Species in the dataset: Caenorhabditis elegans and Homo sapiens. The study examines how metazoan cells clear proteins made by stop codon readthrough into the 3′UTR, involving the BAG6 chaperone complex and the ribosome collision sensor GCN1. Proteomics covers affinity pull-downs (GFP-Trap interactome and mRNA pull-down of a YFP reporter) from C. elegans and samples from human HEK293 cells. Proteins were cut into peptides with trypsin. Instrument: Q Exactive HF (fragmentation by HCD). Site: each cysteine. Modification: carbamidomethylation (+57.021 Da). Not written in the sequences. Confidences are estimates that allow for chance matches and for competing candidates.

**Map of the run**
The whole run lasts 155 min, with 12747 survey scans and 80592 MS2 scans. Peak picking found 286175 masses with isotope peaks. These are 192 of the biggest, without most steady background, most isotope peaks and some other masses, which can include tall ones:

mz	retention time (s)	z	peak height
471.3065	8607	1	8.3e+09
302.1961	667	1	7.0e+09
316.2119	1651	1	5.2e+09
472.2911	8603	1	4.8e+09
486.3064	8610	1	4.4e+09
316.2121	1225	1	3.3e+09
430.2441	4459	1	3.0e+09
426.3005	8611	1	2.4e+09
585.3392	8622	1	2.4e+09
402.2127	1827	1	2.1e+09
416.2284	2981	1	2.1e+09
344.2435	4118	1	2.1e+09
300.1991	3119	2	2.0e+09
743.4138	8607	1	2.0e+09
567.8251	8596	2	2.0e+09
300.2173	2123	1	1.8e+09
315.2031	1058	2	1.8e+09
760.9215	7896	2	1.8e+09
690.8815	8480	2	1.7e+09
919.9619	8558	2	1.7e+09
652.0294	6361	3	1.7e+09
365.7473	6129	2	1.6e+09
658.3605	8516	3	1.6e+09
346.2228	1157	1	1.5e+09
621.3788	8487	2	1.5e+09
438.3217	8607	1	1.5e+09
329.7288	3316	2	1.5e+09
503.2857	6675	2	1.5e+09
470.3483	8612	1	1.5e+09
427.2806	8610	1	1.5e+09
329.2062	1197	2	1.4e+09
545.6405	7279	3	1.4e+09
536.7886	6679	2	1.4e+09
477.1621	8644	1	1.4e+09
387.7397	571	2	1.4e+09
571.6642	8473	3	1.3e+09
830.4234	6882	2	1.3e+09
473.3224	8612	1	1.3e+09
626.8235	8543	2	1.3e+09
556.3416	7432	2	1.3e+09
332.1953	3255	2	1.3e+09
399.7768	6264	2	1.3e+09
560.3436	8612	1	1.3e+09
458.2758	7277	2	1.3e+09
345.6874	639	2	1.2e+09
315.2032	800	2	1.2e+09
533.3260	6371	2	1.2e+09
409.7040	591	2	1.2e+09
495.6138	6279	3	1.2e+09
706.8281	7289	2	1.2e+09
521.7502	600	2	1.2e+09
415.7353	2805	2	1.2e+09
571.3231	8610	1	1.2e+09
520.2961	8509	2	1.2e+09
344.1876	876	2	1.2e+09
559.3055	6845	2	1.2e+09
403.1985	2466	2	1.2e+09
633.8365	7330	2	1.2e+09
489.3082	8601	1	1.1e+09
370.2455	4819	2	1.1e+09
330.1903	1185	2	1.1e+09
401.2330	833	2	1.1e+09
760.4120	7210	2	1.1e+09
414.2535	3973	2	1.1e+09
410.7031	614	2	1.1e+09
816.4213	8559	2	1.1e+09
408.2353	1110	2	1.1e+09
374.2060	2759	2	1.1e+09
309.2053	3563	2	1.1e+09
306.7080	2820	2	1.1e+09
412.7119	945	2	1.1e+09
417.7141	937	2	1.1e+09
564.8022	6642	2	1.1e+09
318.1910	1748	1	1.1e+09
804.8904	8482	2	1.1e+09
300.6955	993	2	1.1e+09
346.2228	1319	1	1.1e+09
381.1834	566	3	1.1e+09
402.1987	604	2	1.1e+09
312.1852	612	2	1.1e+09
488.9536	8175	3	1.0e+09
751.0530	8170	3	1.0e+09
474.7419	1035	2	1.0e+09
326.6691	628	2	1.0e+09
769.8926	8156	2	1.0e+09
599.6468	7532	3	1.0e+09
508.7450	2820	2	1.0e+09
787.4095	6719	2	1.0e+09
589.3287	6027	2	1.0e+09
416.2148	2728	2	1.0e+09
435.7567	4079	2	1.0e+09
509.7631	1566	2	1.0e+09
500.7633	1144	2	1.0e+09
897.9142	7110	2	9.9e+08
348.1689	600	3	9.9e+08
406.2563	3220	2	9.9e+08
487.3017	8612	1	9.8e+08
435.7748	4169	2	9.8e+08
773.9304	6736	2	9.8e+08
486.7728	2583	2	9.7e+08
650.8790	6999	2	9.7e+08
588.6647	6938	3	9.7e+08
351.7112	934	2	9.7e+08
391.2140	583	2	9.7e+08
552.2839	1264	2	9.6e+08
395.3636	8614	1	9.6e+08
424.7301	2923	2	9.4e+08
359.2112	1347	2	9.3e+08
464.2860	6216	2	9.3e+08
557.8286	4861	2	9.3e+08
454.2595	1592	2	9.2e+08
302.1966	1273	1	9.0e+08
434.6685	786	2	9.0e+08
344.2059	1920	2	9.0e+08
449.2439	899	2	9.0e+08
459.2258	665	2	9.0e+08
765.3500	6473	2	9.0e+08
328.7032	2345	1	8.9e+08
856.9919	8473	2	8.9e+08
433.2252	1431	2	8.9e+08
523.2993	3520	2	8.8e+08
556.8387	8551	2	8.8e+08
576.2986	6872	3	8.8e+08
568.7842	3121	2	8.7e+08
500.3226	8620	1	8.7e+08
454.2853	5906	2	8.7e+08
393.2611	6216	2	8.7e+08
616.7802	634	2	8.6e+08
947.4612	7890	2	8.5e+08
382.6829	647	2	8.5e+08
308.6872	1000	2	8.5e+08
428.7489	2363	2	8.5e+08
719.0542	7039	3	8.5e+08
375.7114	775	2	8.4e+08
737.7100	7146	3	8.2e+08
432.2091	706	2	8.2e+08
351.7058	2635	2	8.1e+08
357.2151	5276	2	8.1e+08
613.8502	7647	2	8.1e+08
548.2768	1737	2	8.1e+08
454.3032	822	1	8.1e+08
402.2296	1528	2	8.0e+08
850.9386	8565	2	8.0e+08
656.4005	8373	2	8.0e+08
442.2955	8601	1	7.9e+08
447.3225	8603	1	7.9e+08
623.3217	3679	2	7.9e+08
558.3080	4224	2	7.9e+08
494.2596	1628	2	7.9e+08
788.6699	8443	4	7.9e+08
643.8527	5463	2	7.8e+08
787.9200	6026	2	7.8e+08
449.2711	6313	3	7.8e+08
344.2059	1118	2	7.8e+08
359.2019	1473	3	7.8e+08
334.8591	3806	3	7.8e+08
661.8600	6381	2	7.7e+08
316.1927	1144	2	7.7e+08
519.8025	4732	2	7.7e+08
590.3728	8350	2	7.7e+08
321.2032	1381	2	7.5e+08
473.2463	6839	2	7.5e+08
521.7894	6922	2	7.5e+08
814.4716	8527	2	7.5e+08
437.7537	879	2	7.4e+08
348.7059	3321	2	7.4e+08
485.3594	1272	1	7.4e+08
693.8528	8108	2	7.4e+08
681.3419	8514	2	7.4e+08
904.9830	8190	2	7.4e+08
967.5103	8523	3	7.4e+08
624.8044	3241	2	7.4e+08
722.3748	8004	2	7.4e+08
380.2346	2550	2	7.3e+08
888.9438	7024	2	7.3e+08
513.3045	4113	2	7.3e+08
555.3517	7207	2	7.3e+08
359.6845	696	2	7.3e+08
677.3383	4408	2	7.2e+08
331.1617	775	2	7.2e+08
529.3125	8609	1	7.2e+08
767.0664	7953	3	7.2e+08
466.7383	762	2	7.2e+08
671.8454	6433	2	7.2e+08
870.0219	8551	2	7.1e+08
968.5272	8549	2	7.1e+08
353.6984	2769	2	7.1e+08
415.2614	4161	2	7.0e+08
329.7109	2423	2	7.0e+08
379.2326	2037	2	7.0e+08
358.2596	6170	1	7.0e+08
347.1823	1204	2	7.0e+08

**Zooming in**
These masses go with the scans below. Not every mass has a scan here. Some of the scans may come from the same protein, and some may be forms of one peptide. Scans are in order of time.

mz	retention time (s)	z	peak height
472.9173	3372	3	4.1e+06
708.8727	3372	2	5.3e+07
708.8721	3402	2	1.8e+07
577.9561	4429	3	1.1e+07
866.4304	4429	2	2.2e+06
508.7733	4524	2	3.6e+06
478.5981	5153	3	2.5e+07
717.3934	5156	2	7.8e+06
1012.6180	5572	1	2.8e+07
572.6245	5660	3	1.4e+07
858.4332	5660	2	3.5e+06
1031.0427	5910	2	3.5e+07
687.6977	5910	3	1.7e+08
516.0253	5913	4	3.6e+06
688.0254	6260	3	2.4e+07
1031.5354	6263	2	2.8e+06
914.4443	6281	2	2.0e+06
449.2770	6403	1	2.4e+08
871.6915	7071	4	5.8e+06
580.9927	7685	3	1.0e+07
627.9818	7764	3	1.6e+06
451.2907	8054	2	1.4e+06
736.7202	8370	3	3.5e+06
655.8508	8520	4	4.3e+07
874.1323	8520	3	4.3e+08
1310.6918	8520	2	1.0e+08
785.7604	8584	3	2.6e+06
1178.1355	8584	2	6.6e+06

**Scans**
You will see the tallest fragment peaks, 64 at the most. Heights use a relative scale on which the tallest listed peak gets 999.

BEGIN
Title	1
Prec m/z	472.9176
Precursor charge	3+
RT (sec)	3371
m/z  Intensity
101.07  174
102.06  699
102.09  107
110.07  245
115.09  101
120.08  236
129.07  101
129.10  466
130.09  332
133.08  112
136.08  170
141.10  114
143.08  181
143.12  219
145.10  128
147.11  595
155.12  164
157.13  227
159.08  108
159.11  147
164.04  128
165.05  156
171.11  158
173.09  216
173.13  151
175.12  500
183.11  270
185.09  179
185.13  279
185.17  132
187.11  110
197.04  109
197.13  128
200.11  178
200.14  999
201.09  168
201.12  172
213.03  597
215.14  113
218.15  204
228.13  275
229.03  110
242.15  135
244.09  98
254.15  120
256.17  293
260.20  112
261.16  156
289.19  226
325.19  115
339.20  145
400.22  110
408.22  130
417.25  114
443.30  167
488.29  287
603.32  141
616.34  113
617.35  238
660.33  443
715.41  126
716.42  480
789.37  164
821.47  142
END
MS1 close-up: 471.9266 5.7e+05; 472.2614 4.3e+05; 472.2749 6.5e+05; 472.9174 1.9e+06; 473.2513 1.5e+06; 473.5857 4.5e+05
Sequences that fit:
1. IAAVTTAEGDAQAAK - 0.99
Source protein: Mitochondrial prohibitin complex protein 1 (phb-1, Q9BKU4)
Identified fragments:
200.14	y2-H2O
102.06	E immonium
147.11	y1
129.10	y1-H2O
660.33	y7
130.09	y1-NH3
256.17	b3
488.29	y5
185.13	b2
157.13	a2
289.19	y3
218.15	y2
101.07	Q immonium
201.12	y2-NH3
789.37	y8
603.32	y6
242.15	AAV internal
145.10	y3^2+
417.25	y4
400.22	y4-NH3
244.09	GDA internal

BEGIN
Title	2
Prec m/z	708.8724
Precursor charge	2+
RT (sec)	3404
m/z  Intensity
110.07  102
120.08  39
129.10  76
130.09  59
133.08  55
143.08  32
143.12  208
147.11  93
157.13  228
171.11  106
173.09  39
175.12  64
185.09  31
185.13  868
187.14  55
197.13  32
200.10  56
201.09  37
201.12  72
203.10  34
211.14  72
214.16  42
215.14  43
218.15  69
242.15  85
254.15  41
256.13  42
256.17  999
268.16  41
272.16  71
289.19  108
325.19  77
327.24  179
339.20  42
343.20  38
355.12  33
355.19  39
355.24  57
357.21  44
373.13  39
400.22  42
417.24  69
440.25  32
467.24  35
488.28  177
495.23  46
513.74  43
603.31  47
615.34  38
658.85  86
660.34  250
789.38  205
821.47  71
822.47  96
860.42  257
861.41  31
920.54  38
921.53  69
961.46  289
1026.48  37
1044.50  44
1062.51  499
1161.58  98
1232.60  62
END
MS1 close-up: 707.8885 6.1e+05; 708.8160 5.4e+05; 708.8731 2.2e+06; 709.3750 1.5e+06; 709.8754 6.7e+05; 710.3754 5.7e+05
Same neutral mass as scan 1, at another charge. The peaks in common include scan 1's y1, y2, y3, y4, y5, y6, y7 and y8.
Sequences that fit:
1. IAAVTTAEGDAQAAK - 0.99
Source protein: Mitochondrial prohibitin complex protein 1 (phb-1, Q9BKU4)
Identified fragments:
256.17	b3
185.13	b2
1062.51	y11
961.46	y10
860.42	y9
660.34	y7
157.13	a2
143.12	AV-CO internal
789.38	y8
327.24	a4
488.28	y5
289.19	y3
171.11	AV internal
1161.58	y12
147.11	y1
242.15	AAV internal
129.10	y1-H2O
201.12	y2-NH3
272.16	y3-NH3
417.24	y4
218.15	y2
130.09	y1-NH3
355.24	b4
200.10	AQ internal
603.31	y6
1044.50	y11-H2O
400.22	y4-NH3
173.09	TA internal
343.20	AAVT internal
201.09	AE internal
203.10	TT internal
143.08	AA internal
185.09	TT-H2O internal

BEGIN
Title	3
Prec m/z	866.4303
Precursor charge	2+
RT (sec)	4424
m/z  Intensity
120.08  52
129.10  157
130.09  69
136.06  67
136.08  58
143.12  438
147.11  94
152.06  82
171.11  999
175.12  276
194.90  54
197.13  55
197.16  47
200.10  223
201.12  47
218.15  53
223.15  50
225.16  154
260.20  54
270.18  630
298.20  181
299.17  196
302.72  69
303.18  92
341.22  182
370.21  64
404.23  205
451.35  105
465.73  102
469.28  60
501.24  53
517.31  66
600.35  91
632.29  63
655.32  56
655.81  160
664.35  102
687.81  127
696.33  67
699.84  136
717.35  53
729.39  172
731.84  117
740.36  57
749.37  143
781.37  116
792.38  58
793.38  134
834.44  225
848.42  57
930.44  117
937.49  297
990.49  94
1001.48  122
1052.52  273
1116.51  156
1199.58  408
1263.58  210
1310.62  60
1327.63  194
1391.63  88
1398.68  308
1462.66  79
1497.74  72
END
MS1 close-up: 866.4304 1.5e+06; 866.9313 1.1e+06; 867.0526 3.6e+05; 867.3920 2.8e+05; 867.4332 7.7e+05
Sequences that fit:
1. AVVAQFDAHEM(ox)ITQR - 0.99
Source protein: Mitochondrial prohibitin complex protein 1 (phb-1, Q9BKU4)
Identified fragments:
171.11	b2
270.18	b3
143.12	a2
1199.58	y10-CH4SO
1398.68	y12-CH4SO
937.49	y8-CH4SO
175.12	y1
1052.52	y9-CH4SO
834.44	precursor-CH4SO^2+
200.10	AQ internal
1263.58	y10
404.23	y3
299.17	VAQ internal
1327.63	y11-CH4SO
341.22	b4
729.39	y6-CH4SO
655.81	b12-H2O^2+
1116.51	y9
699.84	y12-CH4SO^2+
793.38	y6
687.81	y11-NH3^2+
1001.48	y8
930.44	y7
731.84	y12^2+
781.37	y13^2+
664.35	y5
465.73	y7^2+
303.18	y2
600.35	y5-CH4SO
1391.63	y11
1462.66	y12
1497.74	y13-CH4SO
696.33	y11^2+
517.31	y4
632.29	y10^2+
469.28	b5
1310.62	b12-H2O
501.24	y8^2+
120.08	F immonium

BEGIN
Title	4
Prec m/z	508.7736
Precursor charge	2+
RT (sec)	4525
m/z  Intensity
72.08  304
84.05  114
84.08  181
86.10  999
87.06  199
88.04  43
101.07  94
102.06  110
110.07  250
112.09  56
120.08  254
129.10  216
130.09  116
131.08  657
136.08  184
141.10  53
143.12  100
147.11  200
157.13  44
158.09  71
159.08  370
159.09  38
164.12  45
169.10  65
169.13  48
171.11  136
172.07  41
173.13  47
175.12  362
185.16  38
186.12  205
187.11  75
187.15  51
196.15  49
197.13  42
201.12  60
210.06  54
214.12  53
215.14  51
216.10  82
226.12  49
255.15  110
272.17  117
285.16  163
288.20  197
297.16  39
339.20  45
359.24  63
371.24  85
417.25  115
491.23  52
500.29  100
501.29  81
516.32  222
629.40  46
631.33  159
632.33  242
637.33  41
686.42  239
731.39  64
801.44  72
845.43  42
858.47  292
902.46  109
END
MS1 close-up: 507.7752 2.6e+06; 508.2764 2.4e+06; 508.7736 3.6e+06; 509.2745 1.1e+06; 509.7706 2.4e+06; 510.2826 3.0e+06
Sequences that fit:
1. SAGDGLVELR - 0.99
Source protein: Mitochondrial prohibitin complex protein 1 (phb-1, Q9BKU4)
Identified fragments:
86.10	L/I immonium
131.08	a2
159.08	b2
175.12	y1
72.08	V immonium
858.47	y8
686.42	y6
516.32	y4
288.20	y2
171.11	GL internal
417.25	y3
84.05	E-H2O immonium
102.06	E immonium
143.12	GL-CO internal
216.10	b3
801.44	y7
158.09	y1-NH3
112.09	R-NH3 immonium
629.40	y5
88.04	D immonium

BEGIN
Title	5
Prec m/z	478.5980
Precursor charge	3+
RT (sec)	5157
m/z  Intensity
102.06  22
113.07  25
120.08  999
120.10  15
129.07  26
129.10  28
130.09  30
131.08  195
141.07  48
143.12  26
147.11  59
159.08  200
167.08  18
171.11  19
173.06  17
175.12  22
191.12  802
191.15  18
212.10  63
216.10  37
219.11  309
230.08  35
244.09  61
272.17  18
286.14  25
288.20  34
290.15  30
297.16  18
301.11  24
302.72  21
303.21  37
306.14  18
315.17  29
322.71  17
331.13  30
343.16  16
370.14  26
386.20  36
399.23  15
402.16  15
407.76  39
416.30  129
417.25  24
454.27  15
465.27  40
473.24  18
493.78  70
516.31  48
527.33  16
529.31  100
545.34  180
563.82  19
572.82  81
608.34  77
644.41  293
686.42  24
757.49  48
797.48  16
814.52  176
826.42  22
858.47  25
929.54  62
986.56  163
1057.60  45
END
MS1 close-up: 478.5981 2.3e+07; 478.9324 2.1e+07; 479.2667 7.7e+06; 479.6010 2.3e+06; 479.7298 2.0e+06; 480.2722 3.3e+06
Sequences that fit:
1. AFASAGDGLVELRK - 0.99
Source protein: Mitochondrial prohibitin complex protein 1 (phb-1, Q9BKU4)
Identified fragments:
120.08	F immonium
191.12	a2
219.11	b2
644.41	y5
159.08	AS internal
131.08	AS-CO internal
545.34	y4
814.52	y7
986.56	y9
416.30	y3
529.31	y10^2+
572.82	y11^2+
608.34	y12^2+
493.78	y9^2+
929.54	y8
244.09	AGD internal
147.11	y1
141.07	AS-H2O internal
757.49	y6
1057.60	y10
465.27	y8^2+
407.76	y7^2+
303.21	y2
216.10	SAG internal
230.08	GDG internal
130.09	y1-NH3
290.15	b3
331.13	SAGD internal
129.10	y1-H2O
129.07	AG internal
143.12	GL-CO internal
286.14	DGL internal
301.11	AGDG internal
102.06	E immonium
563.82	y11-H2O^2+
171.11	GL internal
306.14	FAS internal
173.06	GD internal
322.71	y5^2+
527.33	y4-H2O
343.16	GDGL internal
399.23	ELR internal

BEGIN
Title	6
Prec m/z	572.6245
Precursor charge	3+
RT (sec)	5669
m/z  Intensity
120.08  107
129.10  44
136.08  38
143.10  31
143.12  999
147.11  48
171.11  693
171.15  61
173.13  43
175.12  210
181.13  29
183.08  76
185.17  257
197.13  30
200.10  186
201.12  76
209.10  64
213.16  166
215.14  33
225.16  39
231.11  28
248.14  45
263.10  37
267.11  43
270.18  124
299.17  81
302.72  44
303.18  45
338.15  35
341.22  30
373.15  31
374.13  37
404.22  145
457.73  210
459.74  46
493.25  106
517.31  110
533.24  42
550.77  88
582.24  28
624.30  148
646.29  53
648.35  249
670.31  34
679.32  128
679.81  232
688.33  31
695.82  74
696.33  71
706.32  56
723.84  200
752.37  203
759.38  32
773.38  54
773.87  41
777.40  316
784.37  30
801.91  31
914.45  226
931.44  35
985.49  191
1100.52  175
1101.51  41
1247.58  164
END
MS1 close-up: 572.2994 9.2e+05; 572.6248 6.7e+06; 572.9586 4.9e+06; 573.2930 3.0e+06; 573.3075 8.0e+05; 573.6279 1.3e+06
Relative to scan 3, this peptide measures about 15.99 Da lighter. The peaks in common include scan 3's b2, b3, b4, y1, y2, y3 and y4. Shifted by that mass, divided by the ion's charge: that scan's y5 to 648.35, y6 to 777.40, y7 to 914.45, y7^2+ to 457.73, y8 to 985.49.
Sequences that fit:
1. AVVAQFDAHEMITQR - 0.99
Source protein: Mitochondrial prohibitin complex protein 1 (phb-1, Q9BKU4)
Identified fragments:
143.12	a2
171.11	b2
777.40	y6
648.35	y5
679.81	y11-NH3^2+
914.45	y7
175.12	y1
457.73	y7^2+
723.84	y12^2+
985.49	y8
200.10	AQ internal
1100.52	y9
1247.58	y10
624.30	y10^2+
404.22	y3
679.32	y11-H2O^2+
270.18	b3
517.31	y4
120.08	F immonium
493.25	y8^2+
550.77	y9^2+
299.17	VAQ internal
209.10	AH internal
773.38	y13^2+
303.18	y2
267.11	HE internal
263.10	FD internal
338.15	AHE internal
215.14	IT internal
759.38	y6-H2O
688.33	y11^2+
341.22	b4
197.13	IT-H2O internal

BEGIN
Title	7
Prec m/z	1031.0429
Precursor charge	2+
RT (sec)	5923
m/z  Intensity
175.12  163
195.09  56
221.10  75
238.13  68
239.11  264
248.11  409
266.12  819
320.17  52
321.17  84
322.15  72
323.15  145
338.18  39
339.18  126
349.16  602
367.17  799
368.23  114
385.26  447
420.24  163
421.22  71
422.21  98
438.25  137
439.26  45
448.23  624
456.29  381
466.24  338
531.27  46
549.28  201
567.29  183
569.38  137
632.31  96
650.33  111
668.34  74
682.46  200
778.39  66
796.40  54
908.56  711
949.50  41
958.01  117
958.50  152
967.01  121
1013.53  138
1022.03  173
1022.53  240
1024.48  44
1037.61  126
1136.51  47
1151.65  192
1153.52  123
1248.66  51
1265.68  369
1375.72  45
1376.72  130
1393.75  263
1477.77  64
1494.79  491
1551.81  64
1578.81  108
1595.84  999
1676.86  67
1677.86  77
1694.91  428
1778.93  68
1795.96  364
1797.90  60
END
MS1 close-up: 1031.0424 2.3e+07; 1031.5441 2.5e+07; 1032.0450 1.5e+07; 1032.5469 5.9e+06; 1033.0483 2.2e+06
Sequences that fit:
1. GAHTVTTQNNEPELLAPLR - 0.99
Source protein: Large ribosomal subunit protein eL21 (rpl-21, P34334)
Identified fragments:
1595.84	y14
266.12	b3
367.17	b4
908.56	y8
448.23	b5-H2O
349.16	b4-H2O
1494.79	y13
385.26	y3
1694.91	y15
248.11	b3-H2O
456.29	y4
1265.68	y11
1795.96	y16
466.24	b5
239.11	HT internal
1393.75	y12
1022.53	precursor-NH3^2+
549.28	b6-H2O
682.46	y6
1151.65	y10
567.29	b6
1022.03	precursor-H2O^2+
175.12	y1
958.50	y17-NH3^2+
569.38	y5
438.25	a5
1376.72	y12-NH3
339.18	a4
1037.61	y9
1153.52	b11
967.01	y17^2+
958.01	y17-H2O^2+
368.23	y3-NH3
650.33	b7-H2O
1578.81	y14-NH3
221.10	HT-H2O internal
668.34	b7
1778.93	y16-NH3
238.13	a3
778.39	b8-H2O
1477.77	y13-NH3
796.40	b8
320.17	HTV-H2O internal
1248.66	y11-NH3
1136.51	b11-NH3
1024.48	b10
338.18	HTV internal

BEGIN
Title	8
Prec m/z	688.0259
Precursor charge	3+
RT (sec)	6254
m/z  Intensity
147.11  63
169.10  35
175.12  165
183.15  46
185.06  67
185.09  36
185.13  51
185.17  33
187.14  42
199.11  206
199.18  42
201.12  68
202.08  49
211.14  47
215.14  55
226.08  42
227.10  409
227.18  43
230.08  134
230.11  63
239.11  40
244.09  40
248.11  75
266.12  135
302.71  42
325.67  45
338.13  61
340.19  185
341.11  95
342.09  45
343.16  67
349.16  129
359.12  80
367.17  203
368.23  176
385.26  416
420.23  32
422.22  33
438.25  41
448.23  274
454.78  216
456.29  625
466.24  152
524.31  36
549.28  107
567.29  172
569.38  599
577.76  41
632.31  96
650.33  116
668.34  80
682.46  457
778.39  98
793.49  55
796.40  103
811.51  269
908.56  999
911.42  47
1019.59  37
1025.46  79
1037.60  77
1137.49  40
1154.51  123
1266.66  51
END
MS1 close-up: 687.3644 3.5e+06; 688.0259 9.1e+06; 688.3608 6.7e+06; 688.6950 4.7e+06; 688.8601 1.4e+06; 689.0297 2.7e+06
Against scan 7, the neutral mass is about 0.98 Da heavier. Recurring here: that scan's b8, y1, y3, y4, y5, y6, y8 and y9. Shifted by that mass: scan 7's b10 to 1025.46, b11 to 1154.51, y11 to 1266.66.
Sequences that fit:
1. GAHTVTTQN(deam)NEPELLAPLR - 0.95
Source protein: Large ribosomal subunit protein eL21 (rpl-21, P34334)
Identified fragments:
908.56	y8
456.29	y4
569.38	y5
682.46	y6
385.26	y3
227.10	EP internal
448.23	b5-H2O
811.51	y7
454.78	y8^2+
199.11	EP-CO internal
367.17	b4
340.19	PEL internal
368.23	y3-NH3
567.29	b6
175.12	y1
466.24	b5
266.12	b3
230.08	N(deam)N internal
349.16	b4-H2O
1154.51	b11
650.33	b7-H2O
549.28	b6-H2O
796.40	b8
778.39	b8-H2O
341.11	N(deam)NE-H2O internal
668.34	b7
359.12	N(deam)NE internal
1025.46	b10
1037.60	y9
248.11	b3-H2O
201.12	TV internal
230.11	TQ internal
793.49	y7-H2O
185.13	LA internal
1266.66	y11
202.08	N(deam)N-CO internal
211.14	PL internal
911.42	b9
183.15	PL-CO internal
325.67	b7-H2O^2+
227.18	LL internal
199.18	LL-CO internal
577.76	b11^2+
438.25	a5
244.09	QN(deam) internal
239.11	HT internal
1137.49	b11-NH3
1019.59	y9-H2O
524.31	PELLA internal
169.10	AP internal

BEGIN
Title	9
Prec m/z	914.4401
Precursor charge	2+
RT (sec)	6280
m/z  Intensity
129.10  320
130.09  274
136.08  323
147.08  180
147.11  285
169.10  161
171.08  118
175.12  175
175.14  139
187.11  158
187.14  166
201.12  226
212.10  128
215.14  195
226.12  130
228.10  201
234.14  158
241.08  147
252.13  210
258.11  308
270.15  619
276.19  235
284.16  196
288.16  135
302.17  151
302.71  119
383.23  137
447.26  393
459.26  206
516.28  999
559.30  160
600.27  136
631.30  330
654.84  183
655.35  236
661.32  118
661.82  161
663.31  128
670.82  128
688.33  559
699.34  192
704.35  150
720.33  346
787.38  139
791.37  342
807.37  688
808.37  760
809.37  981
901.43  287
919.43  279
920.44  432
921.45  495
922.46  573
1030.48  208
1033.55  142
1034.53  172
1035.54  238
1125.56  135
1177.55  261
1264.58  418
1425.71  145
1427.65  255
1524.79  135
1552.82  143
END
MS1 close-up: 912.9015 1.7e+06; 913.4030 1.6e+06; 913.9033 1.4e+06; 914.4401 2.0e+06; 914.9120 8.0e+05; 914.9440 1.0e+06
Sequences that fit:
1. VSTLYSFENVGN(deam)GPQSK - 0.99
Source protein: Dolichyl-diphosphooligosaccharide--protein glycosyltransferase subunit 1 (ribo-1, Q9GZH4)
Identified fragments:
516.28	y5
270.15	b3-H2O
688.33	y7
1264.58	y12
631.30	y6
136.08	Y immonium
129.10	y1-H2O
901.43	y9
147.11	y1
130.09	y1-NH3
1177.55	y11
1427.65	y13
1030.48	y10
459.26	y4
284.16	STL-H2O internal
169.10	b2-H2O
234.14	y2
187.11	b2
302.17	STL internal
787.38	y8
383.23	b4-H2O
288.16	b3

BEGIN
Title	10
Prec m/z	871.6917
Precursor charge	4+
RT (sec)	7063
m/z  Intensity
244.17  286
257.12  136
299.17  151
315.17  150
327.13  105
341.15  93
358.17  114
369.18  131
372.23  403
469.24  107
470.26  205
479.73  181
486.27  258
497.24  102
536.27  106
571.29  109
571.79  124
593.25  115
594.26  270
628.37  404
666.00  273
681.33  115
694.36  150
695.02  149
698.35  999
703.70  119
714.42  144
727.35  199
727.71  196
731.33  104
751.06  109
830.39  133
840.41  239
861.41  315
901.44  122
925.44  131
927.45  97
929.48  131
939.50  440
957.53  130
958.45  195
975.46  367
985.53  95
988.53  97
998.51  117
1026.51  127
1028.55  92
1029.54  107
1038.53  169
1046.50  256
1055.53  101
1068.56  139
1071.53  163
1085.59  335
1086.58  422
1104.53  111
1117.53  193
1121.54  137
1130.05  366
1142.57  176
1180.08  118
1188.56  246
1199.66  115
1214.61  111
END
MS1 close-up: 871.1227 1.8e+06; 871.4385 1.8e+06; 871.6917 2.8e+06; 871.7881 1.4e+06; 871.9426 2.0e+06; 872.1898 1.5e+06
Sequences that fit:
1. VSPDGNLTEIVVPSGAHGSHVAGIAAANYPDNPQK as its M+1 isotope - 0.90
Source protein: Tripeptidyl-peptidase 2 (tpp-2, Q09541)
Identified fragments:
698.35	y6
372.23	y3
975.46	y8
1130.05	y23^2+
861.41	y7
486.27	y4
1046.50	y9
1188.56	y11
1117.53	y10
1121.54	y23-NH3^2+
257.12	AAN internal
1026.51	b10
469.24	y4-NH3
327.13	PDN internal
497.24	PDGNL internal

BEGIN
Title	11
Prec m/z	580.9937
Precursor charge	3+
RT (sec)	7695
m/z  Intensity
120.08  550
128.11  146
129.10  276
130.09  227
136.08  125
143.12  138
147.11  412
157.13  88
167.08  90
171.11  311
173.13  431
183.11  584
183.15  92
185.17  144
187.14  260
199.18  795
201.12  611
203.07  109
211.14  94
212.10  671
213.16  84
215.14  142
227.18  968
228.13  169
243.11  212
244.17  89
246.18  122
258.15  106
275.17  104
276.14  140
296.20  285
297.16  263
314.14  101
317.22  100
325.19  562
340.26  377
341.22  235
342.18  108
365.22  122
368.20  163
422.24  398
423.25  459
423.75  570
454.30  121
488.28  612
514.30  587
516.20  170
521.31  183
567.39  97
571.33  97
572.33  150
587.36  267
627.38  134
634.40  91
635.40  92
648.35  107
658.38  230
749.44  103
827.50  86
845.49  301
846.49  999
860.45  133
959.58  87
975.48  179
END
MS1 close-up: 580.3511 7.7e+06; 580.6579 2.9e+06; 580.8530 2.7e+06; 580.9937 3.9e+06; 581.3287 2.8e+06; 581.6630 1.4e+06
Sequences that fit:
1. QPALQQFTTVLPAQAK - 0.90
Source protein: Dolichyl-diphosphooligosaccharide--protein glycosyltransferase subunit 1 (ribo-1, Q9GZH4)
Identified fragments:
201.12	y2-NH3
514.30	y5
120.08	F immonium
147.11	y1
129.10	y1-H2O
297.16	b3
130.09	y1-NH3
627.38	y6
648.35	b6-H2O
827.50	y8

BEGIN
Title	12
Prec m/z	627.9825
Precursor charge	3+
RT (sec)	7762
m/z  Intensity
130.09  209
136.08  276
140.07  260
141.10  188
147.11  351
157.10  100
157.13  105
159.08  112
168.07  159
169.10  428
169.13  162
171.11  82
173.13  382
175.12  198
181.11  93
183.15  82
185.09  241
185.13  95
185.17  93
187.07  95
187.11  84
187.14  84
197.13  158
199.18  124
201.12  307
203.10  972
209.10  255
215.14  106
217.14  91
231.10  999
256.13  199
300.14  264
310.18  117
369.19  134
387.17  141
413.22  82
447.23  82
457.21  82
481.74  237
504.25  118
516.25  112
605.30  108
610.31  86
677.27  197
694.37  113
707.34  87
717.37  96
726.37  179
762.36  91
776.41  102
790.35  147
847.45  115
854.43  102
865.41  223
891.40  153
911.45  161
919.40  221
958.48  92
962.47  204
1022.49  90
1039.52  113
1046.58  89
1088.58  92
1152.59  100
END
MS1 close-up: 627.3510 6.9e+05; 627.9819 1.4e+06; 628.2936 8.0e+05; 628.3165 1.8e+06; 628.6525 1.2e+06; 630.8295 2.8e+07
Sequences that fit:
1. TELSPAMIQGHFLM(ox)YK - 0.99
Source protein: Mitochondrial chaperone BCS1 (bcs-1, Q20755)
Identified fragments:
231.10	b2
203.10	a2
147.11	y1
136.08	Y immonium
300.14	PAM internal
130.09	y1-NH3
256.13	SPA internal
726.37	y12^2+
911.45	y7
387.17	SPAM internal
310.18	y2
847.45	y7-CH4SO
694.37	y12-CH4SO^2+
1039.52	y8
854.43	y6
1152.59	y9
717.37	y5
1022.49	y8-NH3
457.21	y3

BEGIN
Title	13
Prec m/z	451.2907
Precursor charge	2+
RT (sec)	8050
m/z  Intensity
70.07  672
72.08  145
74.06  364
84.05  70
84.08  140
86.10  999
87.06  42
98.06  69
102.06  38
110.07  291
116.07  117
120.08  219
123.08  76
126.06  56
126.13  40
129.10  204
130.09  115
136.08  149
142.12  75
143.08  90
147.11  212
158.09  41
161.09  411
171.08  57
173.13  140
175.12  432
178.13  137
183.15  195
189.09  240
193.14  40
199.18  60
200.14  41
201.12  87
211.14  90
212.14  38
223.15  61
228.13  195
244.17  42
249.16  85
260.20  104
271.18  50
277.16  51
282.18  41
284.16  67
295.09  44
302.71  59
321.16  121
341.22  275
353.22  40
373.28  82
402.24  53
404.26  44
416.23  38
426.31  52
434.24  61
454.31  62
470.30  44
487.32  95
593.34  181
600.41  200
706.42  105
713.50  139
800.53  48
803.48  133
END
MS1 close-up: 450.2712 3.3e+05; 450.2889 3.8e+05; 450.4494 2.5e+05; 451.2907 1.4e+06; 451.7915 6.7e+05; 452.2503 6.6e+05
Sequences that fit:
1. TSLLNLLK - 0.98
Source protein: Domain of unknown function WSN domain-containing protein (CELE_M162.7, H2L2I7)
Identified fragments:
86.10	L/I immonium
161.09	a2
74.06	a1
341.22	LLN internal
189.09	b2
147.11	y1
129.10	y1-H2O
600.41	y5
84.08	K-NH3 immonium
713.50	y6
130.09	y1-NH3
260.20	y2
487.32	y4
373.28	y3
284.16	b3-H2O
454.31	LLNL internal
171.08	b2-H2O
800.53	y7
470.30	y4-NH3
87.06	N immonium
244.17	y4^2+

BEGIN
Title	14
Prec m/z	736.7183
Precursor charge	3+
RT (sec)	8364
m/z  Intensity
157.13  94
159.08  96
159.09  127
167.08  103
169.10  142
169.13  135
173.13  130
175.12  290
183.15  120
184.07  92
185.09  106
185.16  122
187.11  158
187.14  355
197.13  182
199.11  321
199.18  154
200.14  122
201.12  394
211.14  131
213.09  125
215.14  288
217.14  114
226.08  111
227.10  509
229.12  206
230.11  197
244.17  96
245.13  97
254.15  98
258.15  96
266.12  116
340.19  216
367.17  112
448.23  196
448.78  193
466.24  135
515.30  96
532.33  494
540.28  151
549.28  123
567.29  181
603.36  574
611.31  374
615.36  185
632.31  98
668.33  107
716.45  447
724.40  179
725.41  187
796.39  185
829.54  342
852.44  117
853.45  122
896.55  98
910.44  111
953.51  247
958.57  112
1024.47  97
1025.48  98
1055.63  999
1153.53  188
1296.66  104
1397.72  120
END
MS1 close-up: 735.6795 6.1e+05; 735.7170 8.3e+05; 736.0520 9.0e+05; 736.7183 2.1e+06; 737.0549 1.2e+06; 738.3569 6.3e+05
Relative to scan 7, the neutral mass is about 147.06 Da heavier. The peaks in common include that scan's b3, b4, b5, b6, b7, b8, b10 and b11. Moved by the same mass: scan 7's y3 to 532.33 (y4 here), y4 to 603.36 (y5 here), y5 to 716.45 (y6 here), y6 to 829.54 (y7 here), y8 to 1055.63 (y9 here).
Sequences that fit:
1. GAHTVTTQNNEPELLAPLRF - 0.99
Source protein: Large ribosomal subunit protein eL21 (rpl-21, P34334)
Identified fragments:
1055.63	y9
603.36	y5
532.33	y4
716.45	y6
829.54	y7
340.19	PEL internal
448.23	b5-H2O
1153.53	b11
796.39	b8
567.29	b6
466.24	b5
549.28	b6-H2O
266.12	b3
367.17	b4
958.57	y8
910.44	b9
668.33	b7
1025.48	b10 iso1
1024.47	b10
515.30	y4-NH3

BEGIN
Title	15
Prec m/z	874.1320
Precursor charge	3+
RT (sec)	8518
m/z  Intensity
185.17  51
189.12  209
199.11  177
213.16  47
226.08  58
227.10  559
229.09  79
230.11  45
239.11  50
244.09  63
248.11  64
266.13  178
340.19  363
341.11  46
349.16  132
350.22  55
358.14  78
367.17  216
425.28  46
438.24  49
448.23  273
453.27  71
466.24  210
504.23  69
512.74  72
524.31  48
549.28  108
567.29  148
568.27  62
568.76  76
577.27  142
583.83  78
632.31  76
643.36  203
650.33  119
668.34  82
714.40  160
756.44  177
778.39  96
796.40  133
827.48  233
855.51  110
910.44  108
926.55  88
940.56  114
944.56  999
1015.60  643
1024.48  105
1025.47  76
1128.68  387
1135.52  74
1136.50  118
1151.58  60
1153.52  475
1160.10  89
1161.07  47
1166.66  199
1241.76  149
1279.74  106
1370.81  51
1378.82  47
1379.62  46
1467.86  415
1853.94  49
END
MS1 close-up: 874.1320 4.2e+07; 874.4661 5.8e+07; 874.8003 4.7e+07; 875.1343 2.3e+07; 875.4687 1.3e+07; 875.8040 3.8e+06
Against scan 14, this peptide measures about 412.24 Da heavier. Shared peaks include that scan's b4, b5, b6, b7, b8, b9, b10 and b11. Moved by the same mass: scan 14's y4 to 944.56 (y8 here), y5 to 1015.60 (y9 here), y6 to 1128.68 (y10 here), y7 to 1241.76 (y11 here), y8 to 1370.81 (y12 here).
Sequences that fit:
1. GAHTVTTQNNEPELLAPLRFEIVA - 0.99
Source protein: Large ribosomal subunit protein eL21 (rpl-21, P34334)
Identified fragments:
944.56	y8
1015.60	y9
227.10	EP internal
1153.52	b11
1467.86	y13
1128.68	y10
340.19	PEL internal
448.23	b5-H2O
367.17	b4
466.24	b5
189.12	y2
643.36	PLRFE internal
266.13	b3
199.11	EP-CO internal
756.44	PLRFEI internal
1241.76	y11
567.29	b6
577.27	b11^2+
796.40	b8
349.16	b4-H2O
650.33	b7-H2O
1136.50	b11-NH3
549.28	b6-H2O
910.44	b9
1024.48	b10
778.39	b8-H2O
1160.10	b21^2+
926.55	y8-H2O
668.34	b7
229.09	NN internal
358.14	NNE internal
568.76	b11-NH3^2+
1135.52	b11-H2O
512.74	b10^2+
453.27	PELL internal
504.23	b10-NH3^2+
248.11	b3-H2O
244.09	NE internal
1151.58	b21-NH3^2+
226.08	NE-H2O internal
1370.81	y12
185.17	IV-CO internal
239.11	HT internal
438.24	a5
524.31	PELLA internal
213.16	IV internal
1379.62	b13
230.11	TQ internal

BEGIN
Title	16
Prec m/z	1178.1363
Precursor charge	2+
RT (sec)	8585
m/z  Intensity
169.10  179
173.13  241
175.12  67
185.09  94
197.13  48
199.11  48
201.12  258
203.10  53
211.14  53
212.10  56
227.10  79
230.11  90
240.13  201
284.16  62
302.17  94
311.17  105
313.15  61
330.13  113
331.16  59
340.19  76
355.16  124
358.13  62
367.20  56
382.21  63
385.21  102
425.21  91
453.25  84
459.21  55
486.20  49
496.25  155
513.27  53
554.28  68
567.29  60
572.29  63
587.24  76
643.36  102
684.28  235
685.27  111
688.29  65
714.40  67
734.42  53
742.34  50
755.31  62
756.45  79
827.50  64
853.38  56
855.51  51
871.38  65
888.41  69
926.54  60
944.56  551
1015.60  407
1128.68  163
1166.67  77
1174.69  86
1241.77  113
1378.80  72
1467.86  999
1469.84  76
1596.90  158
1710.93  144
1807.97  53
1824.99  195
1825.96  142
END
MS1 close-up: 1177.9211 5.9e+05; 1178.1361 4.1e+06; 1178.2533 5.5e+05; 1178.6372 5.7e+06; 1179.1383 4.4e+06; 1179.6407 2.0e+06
Against scan 15, the neutral mass is about 265.12 Da lighter. Recurring here: scan 15's y8, y9, y10, y11 and y13. Moved by the same mass: scan 15's b5 to 201.12 (b2 here), b6 to 302.17 (b3 here), b11 to 888.41 (b8 here).
Sequences that fit:
1. TVTTQNNEPELLAPLRFEIVA - 0.99
Source protein: Large ribosomal subunit protein eL21 (rpl-21, P34334)
Identified fragments:
1467.86	y13
944.56	y8
1015.60	y9
201.12	b2
173.13	a2
1824.99	y16
169.10	AP internal
1128.68	y10
1596.90	y14
1710.93	y15
1241.77	y11
643.36	PLRFE internal
385.21	b4-H2O
185.09	TT-H2O internal
302.17	b3
230.11	TQ internal
227.10	EP internal
340.19	PEL internal
888.41	b8
871.38	b8-NH3
284.16	b3-H2O
358.13	NNE internal
313.15	TTQ-H2O internal
926.54	y8-H2O
331.16	TTQ internal
212.10	TQ-H2O internal
211.14	PL internal
1807.97	y16-NH3
513.27	b5-H2O
734.42	y6
203.10	TT internal
742.34	b7-NH3
486.20	QNNE internal
199.11	EP-CO internal

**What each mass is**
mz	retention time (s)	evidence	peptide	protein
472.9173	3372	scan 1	IAAVTTAEGDAQAAK	phb-1
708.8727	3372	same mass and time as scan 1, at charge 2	IAAVTTAEGDAQAAK	phb-1
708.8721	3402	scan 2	IAAVTTAEGDAQAAK	phb-1
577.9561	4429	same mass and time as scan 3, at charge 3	AVVAQFDAHEM(ox)ITQR	phb-1
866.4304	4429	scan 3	AVVAQFDAHEM(ox)ITQR	phb-1
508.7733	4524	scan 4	SAGDGLVELR	phb-1
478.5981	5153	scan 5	AFASAGDGLVELRK	phb-1
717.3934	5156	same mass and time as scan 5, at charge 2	AFASAGDGLVELRK	phb-1
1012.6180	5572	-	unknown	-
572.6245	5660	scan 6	AVVAQFDAHEMITQR	phb-1
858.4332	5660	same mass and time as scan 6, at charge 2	AVVAQFDAHEMITQR	phb-1
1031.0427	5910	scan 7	GAHTVTTQNNEPELLAPLR	rpl-21
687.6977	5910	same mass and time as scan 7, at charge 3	GAHTVTTQNNEPELLAPLR	rpl-21
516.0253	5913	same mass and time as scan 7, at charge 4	GAHTVTTQNNEPELLAPLR	rpl-21
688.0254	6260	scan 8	GAHTVTTQN(deam)NEPELLAPLR	rpl-21
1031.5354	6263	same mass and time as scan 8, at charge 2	GAHTVTTQN(deam)NEPELLAPLR	rpl-21
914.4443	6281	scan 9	VSTLYSFENVGN(deam)GPQSK	ribo-1
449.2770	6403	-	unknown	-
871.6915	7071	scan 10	VSPDGNLTEIVVPSGAHGSHVAGIAAANYPDNPQK as its M+1 isotope	tpp-2
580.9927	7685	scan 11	QPALQQFTTVLPAQAK	ribo-1
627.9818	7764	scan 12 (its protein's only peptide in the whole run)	TELSPAMIQGHFLM(ox)YK	bcs-1 (rests on one peptide)
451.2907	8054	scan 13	TSLLNLLK	Domain of unknown function WSN domain-containing protein (H2L2I7)
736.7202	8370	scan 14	GAHTVTTQNNEPELLAPLRF	rpl-21
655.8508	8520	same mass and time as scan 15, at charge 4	GAHTVTTQNNEPELLAPLRFEIVA	rpl-21
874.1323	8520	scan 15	GAHTVTTQNNEPELLAPLRFEIVA	rpl-21
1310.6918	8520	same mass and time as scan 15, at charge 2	GAHTVTTQNNEPELLAPLRFEIVA	rpl-21
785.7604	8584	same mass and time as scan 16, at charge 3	TVTTQNNEPELLAPLRFEIVA	rpl-21
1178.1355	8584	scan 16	TVTTQNNEPELLAPLRFEIVA	rpl-21

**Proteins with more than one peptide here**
- Scans 1, 2, 3, 4, 5 and 6: 4 peptides of Mitochondrial prohibitin complex protein 1 (phb-1, Q9BKU4). These scans cover residues 132-146, 211-225 and 230-243 of its 275 residues.
- Scans 7, 8, 14, 15 and 16: 4 peptides of Large ribosomal subunit protein eL21 (rpl-21, P34334). These scans cover residues 138-161 of its 161 residues.
- Scans 9 and 11: 2 peptides of Dolichyl-diphosphooligosaccharide--protein glycosyltransferase subunit 1 (ribo-1, Q9GZH4). These scans cover residues 37-53 and 257-272 of its 586 residues.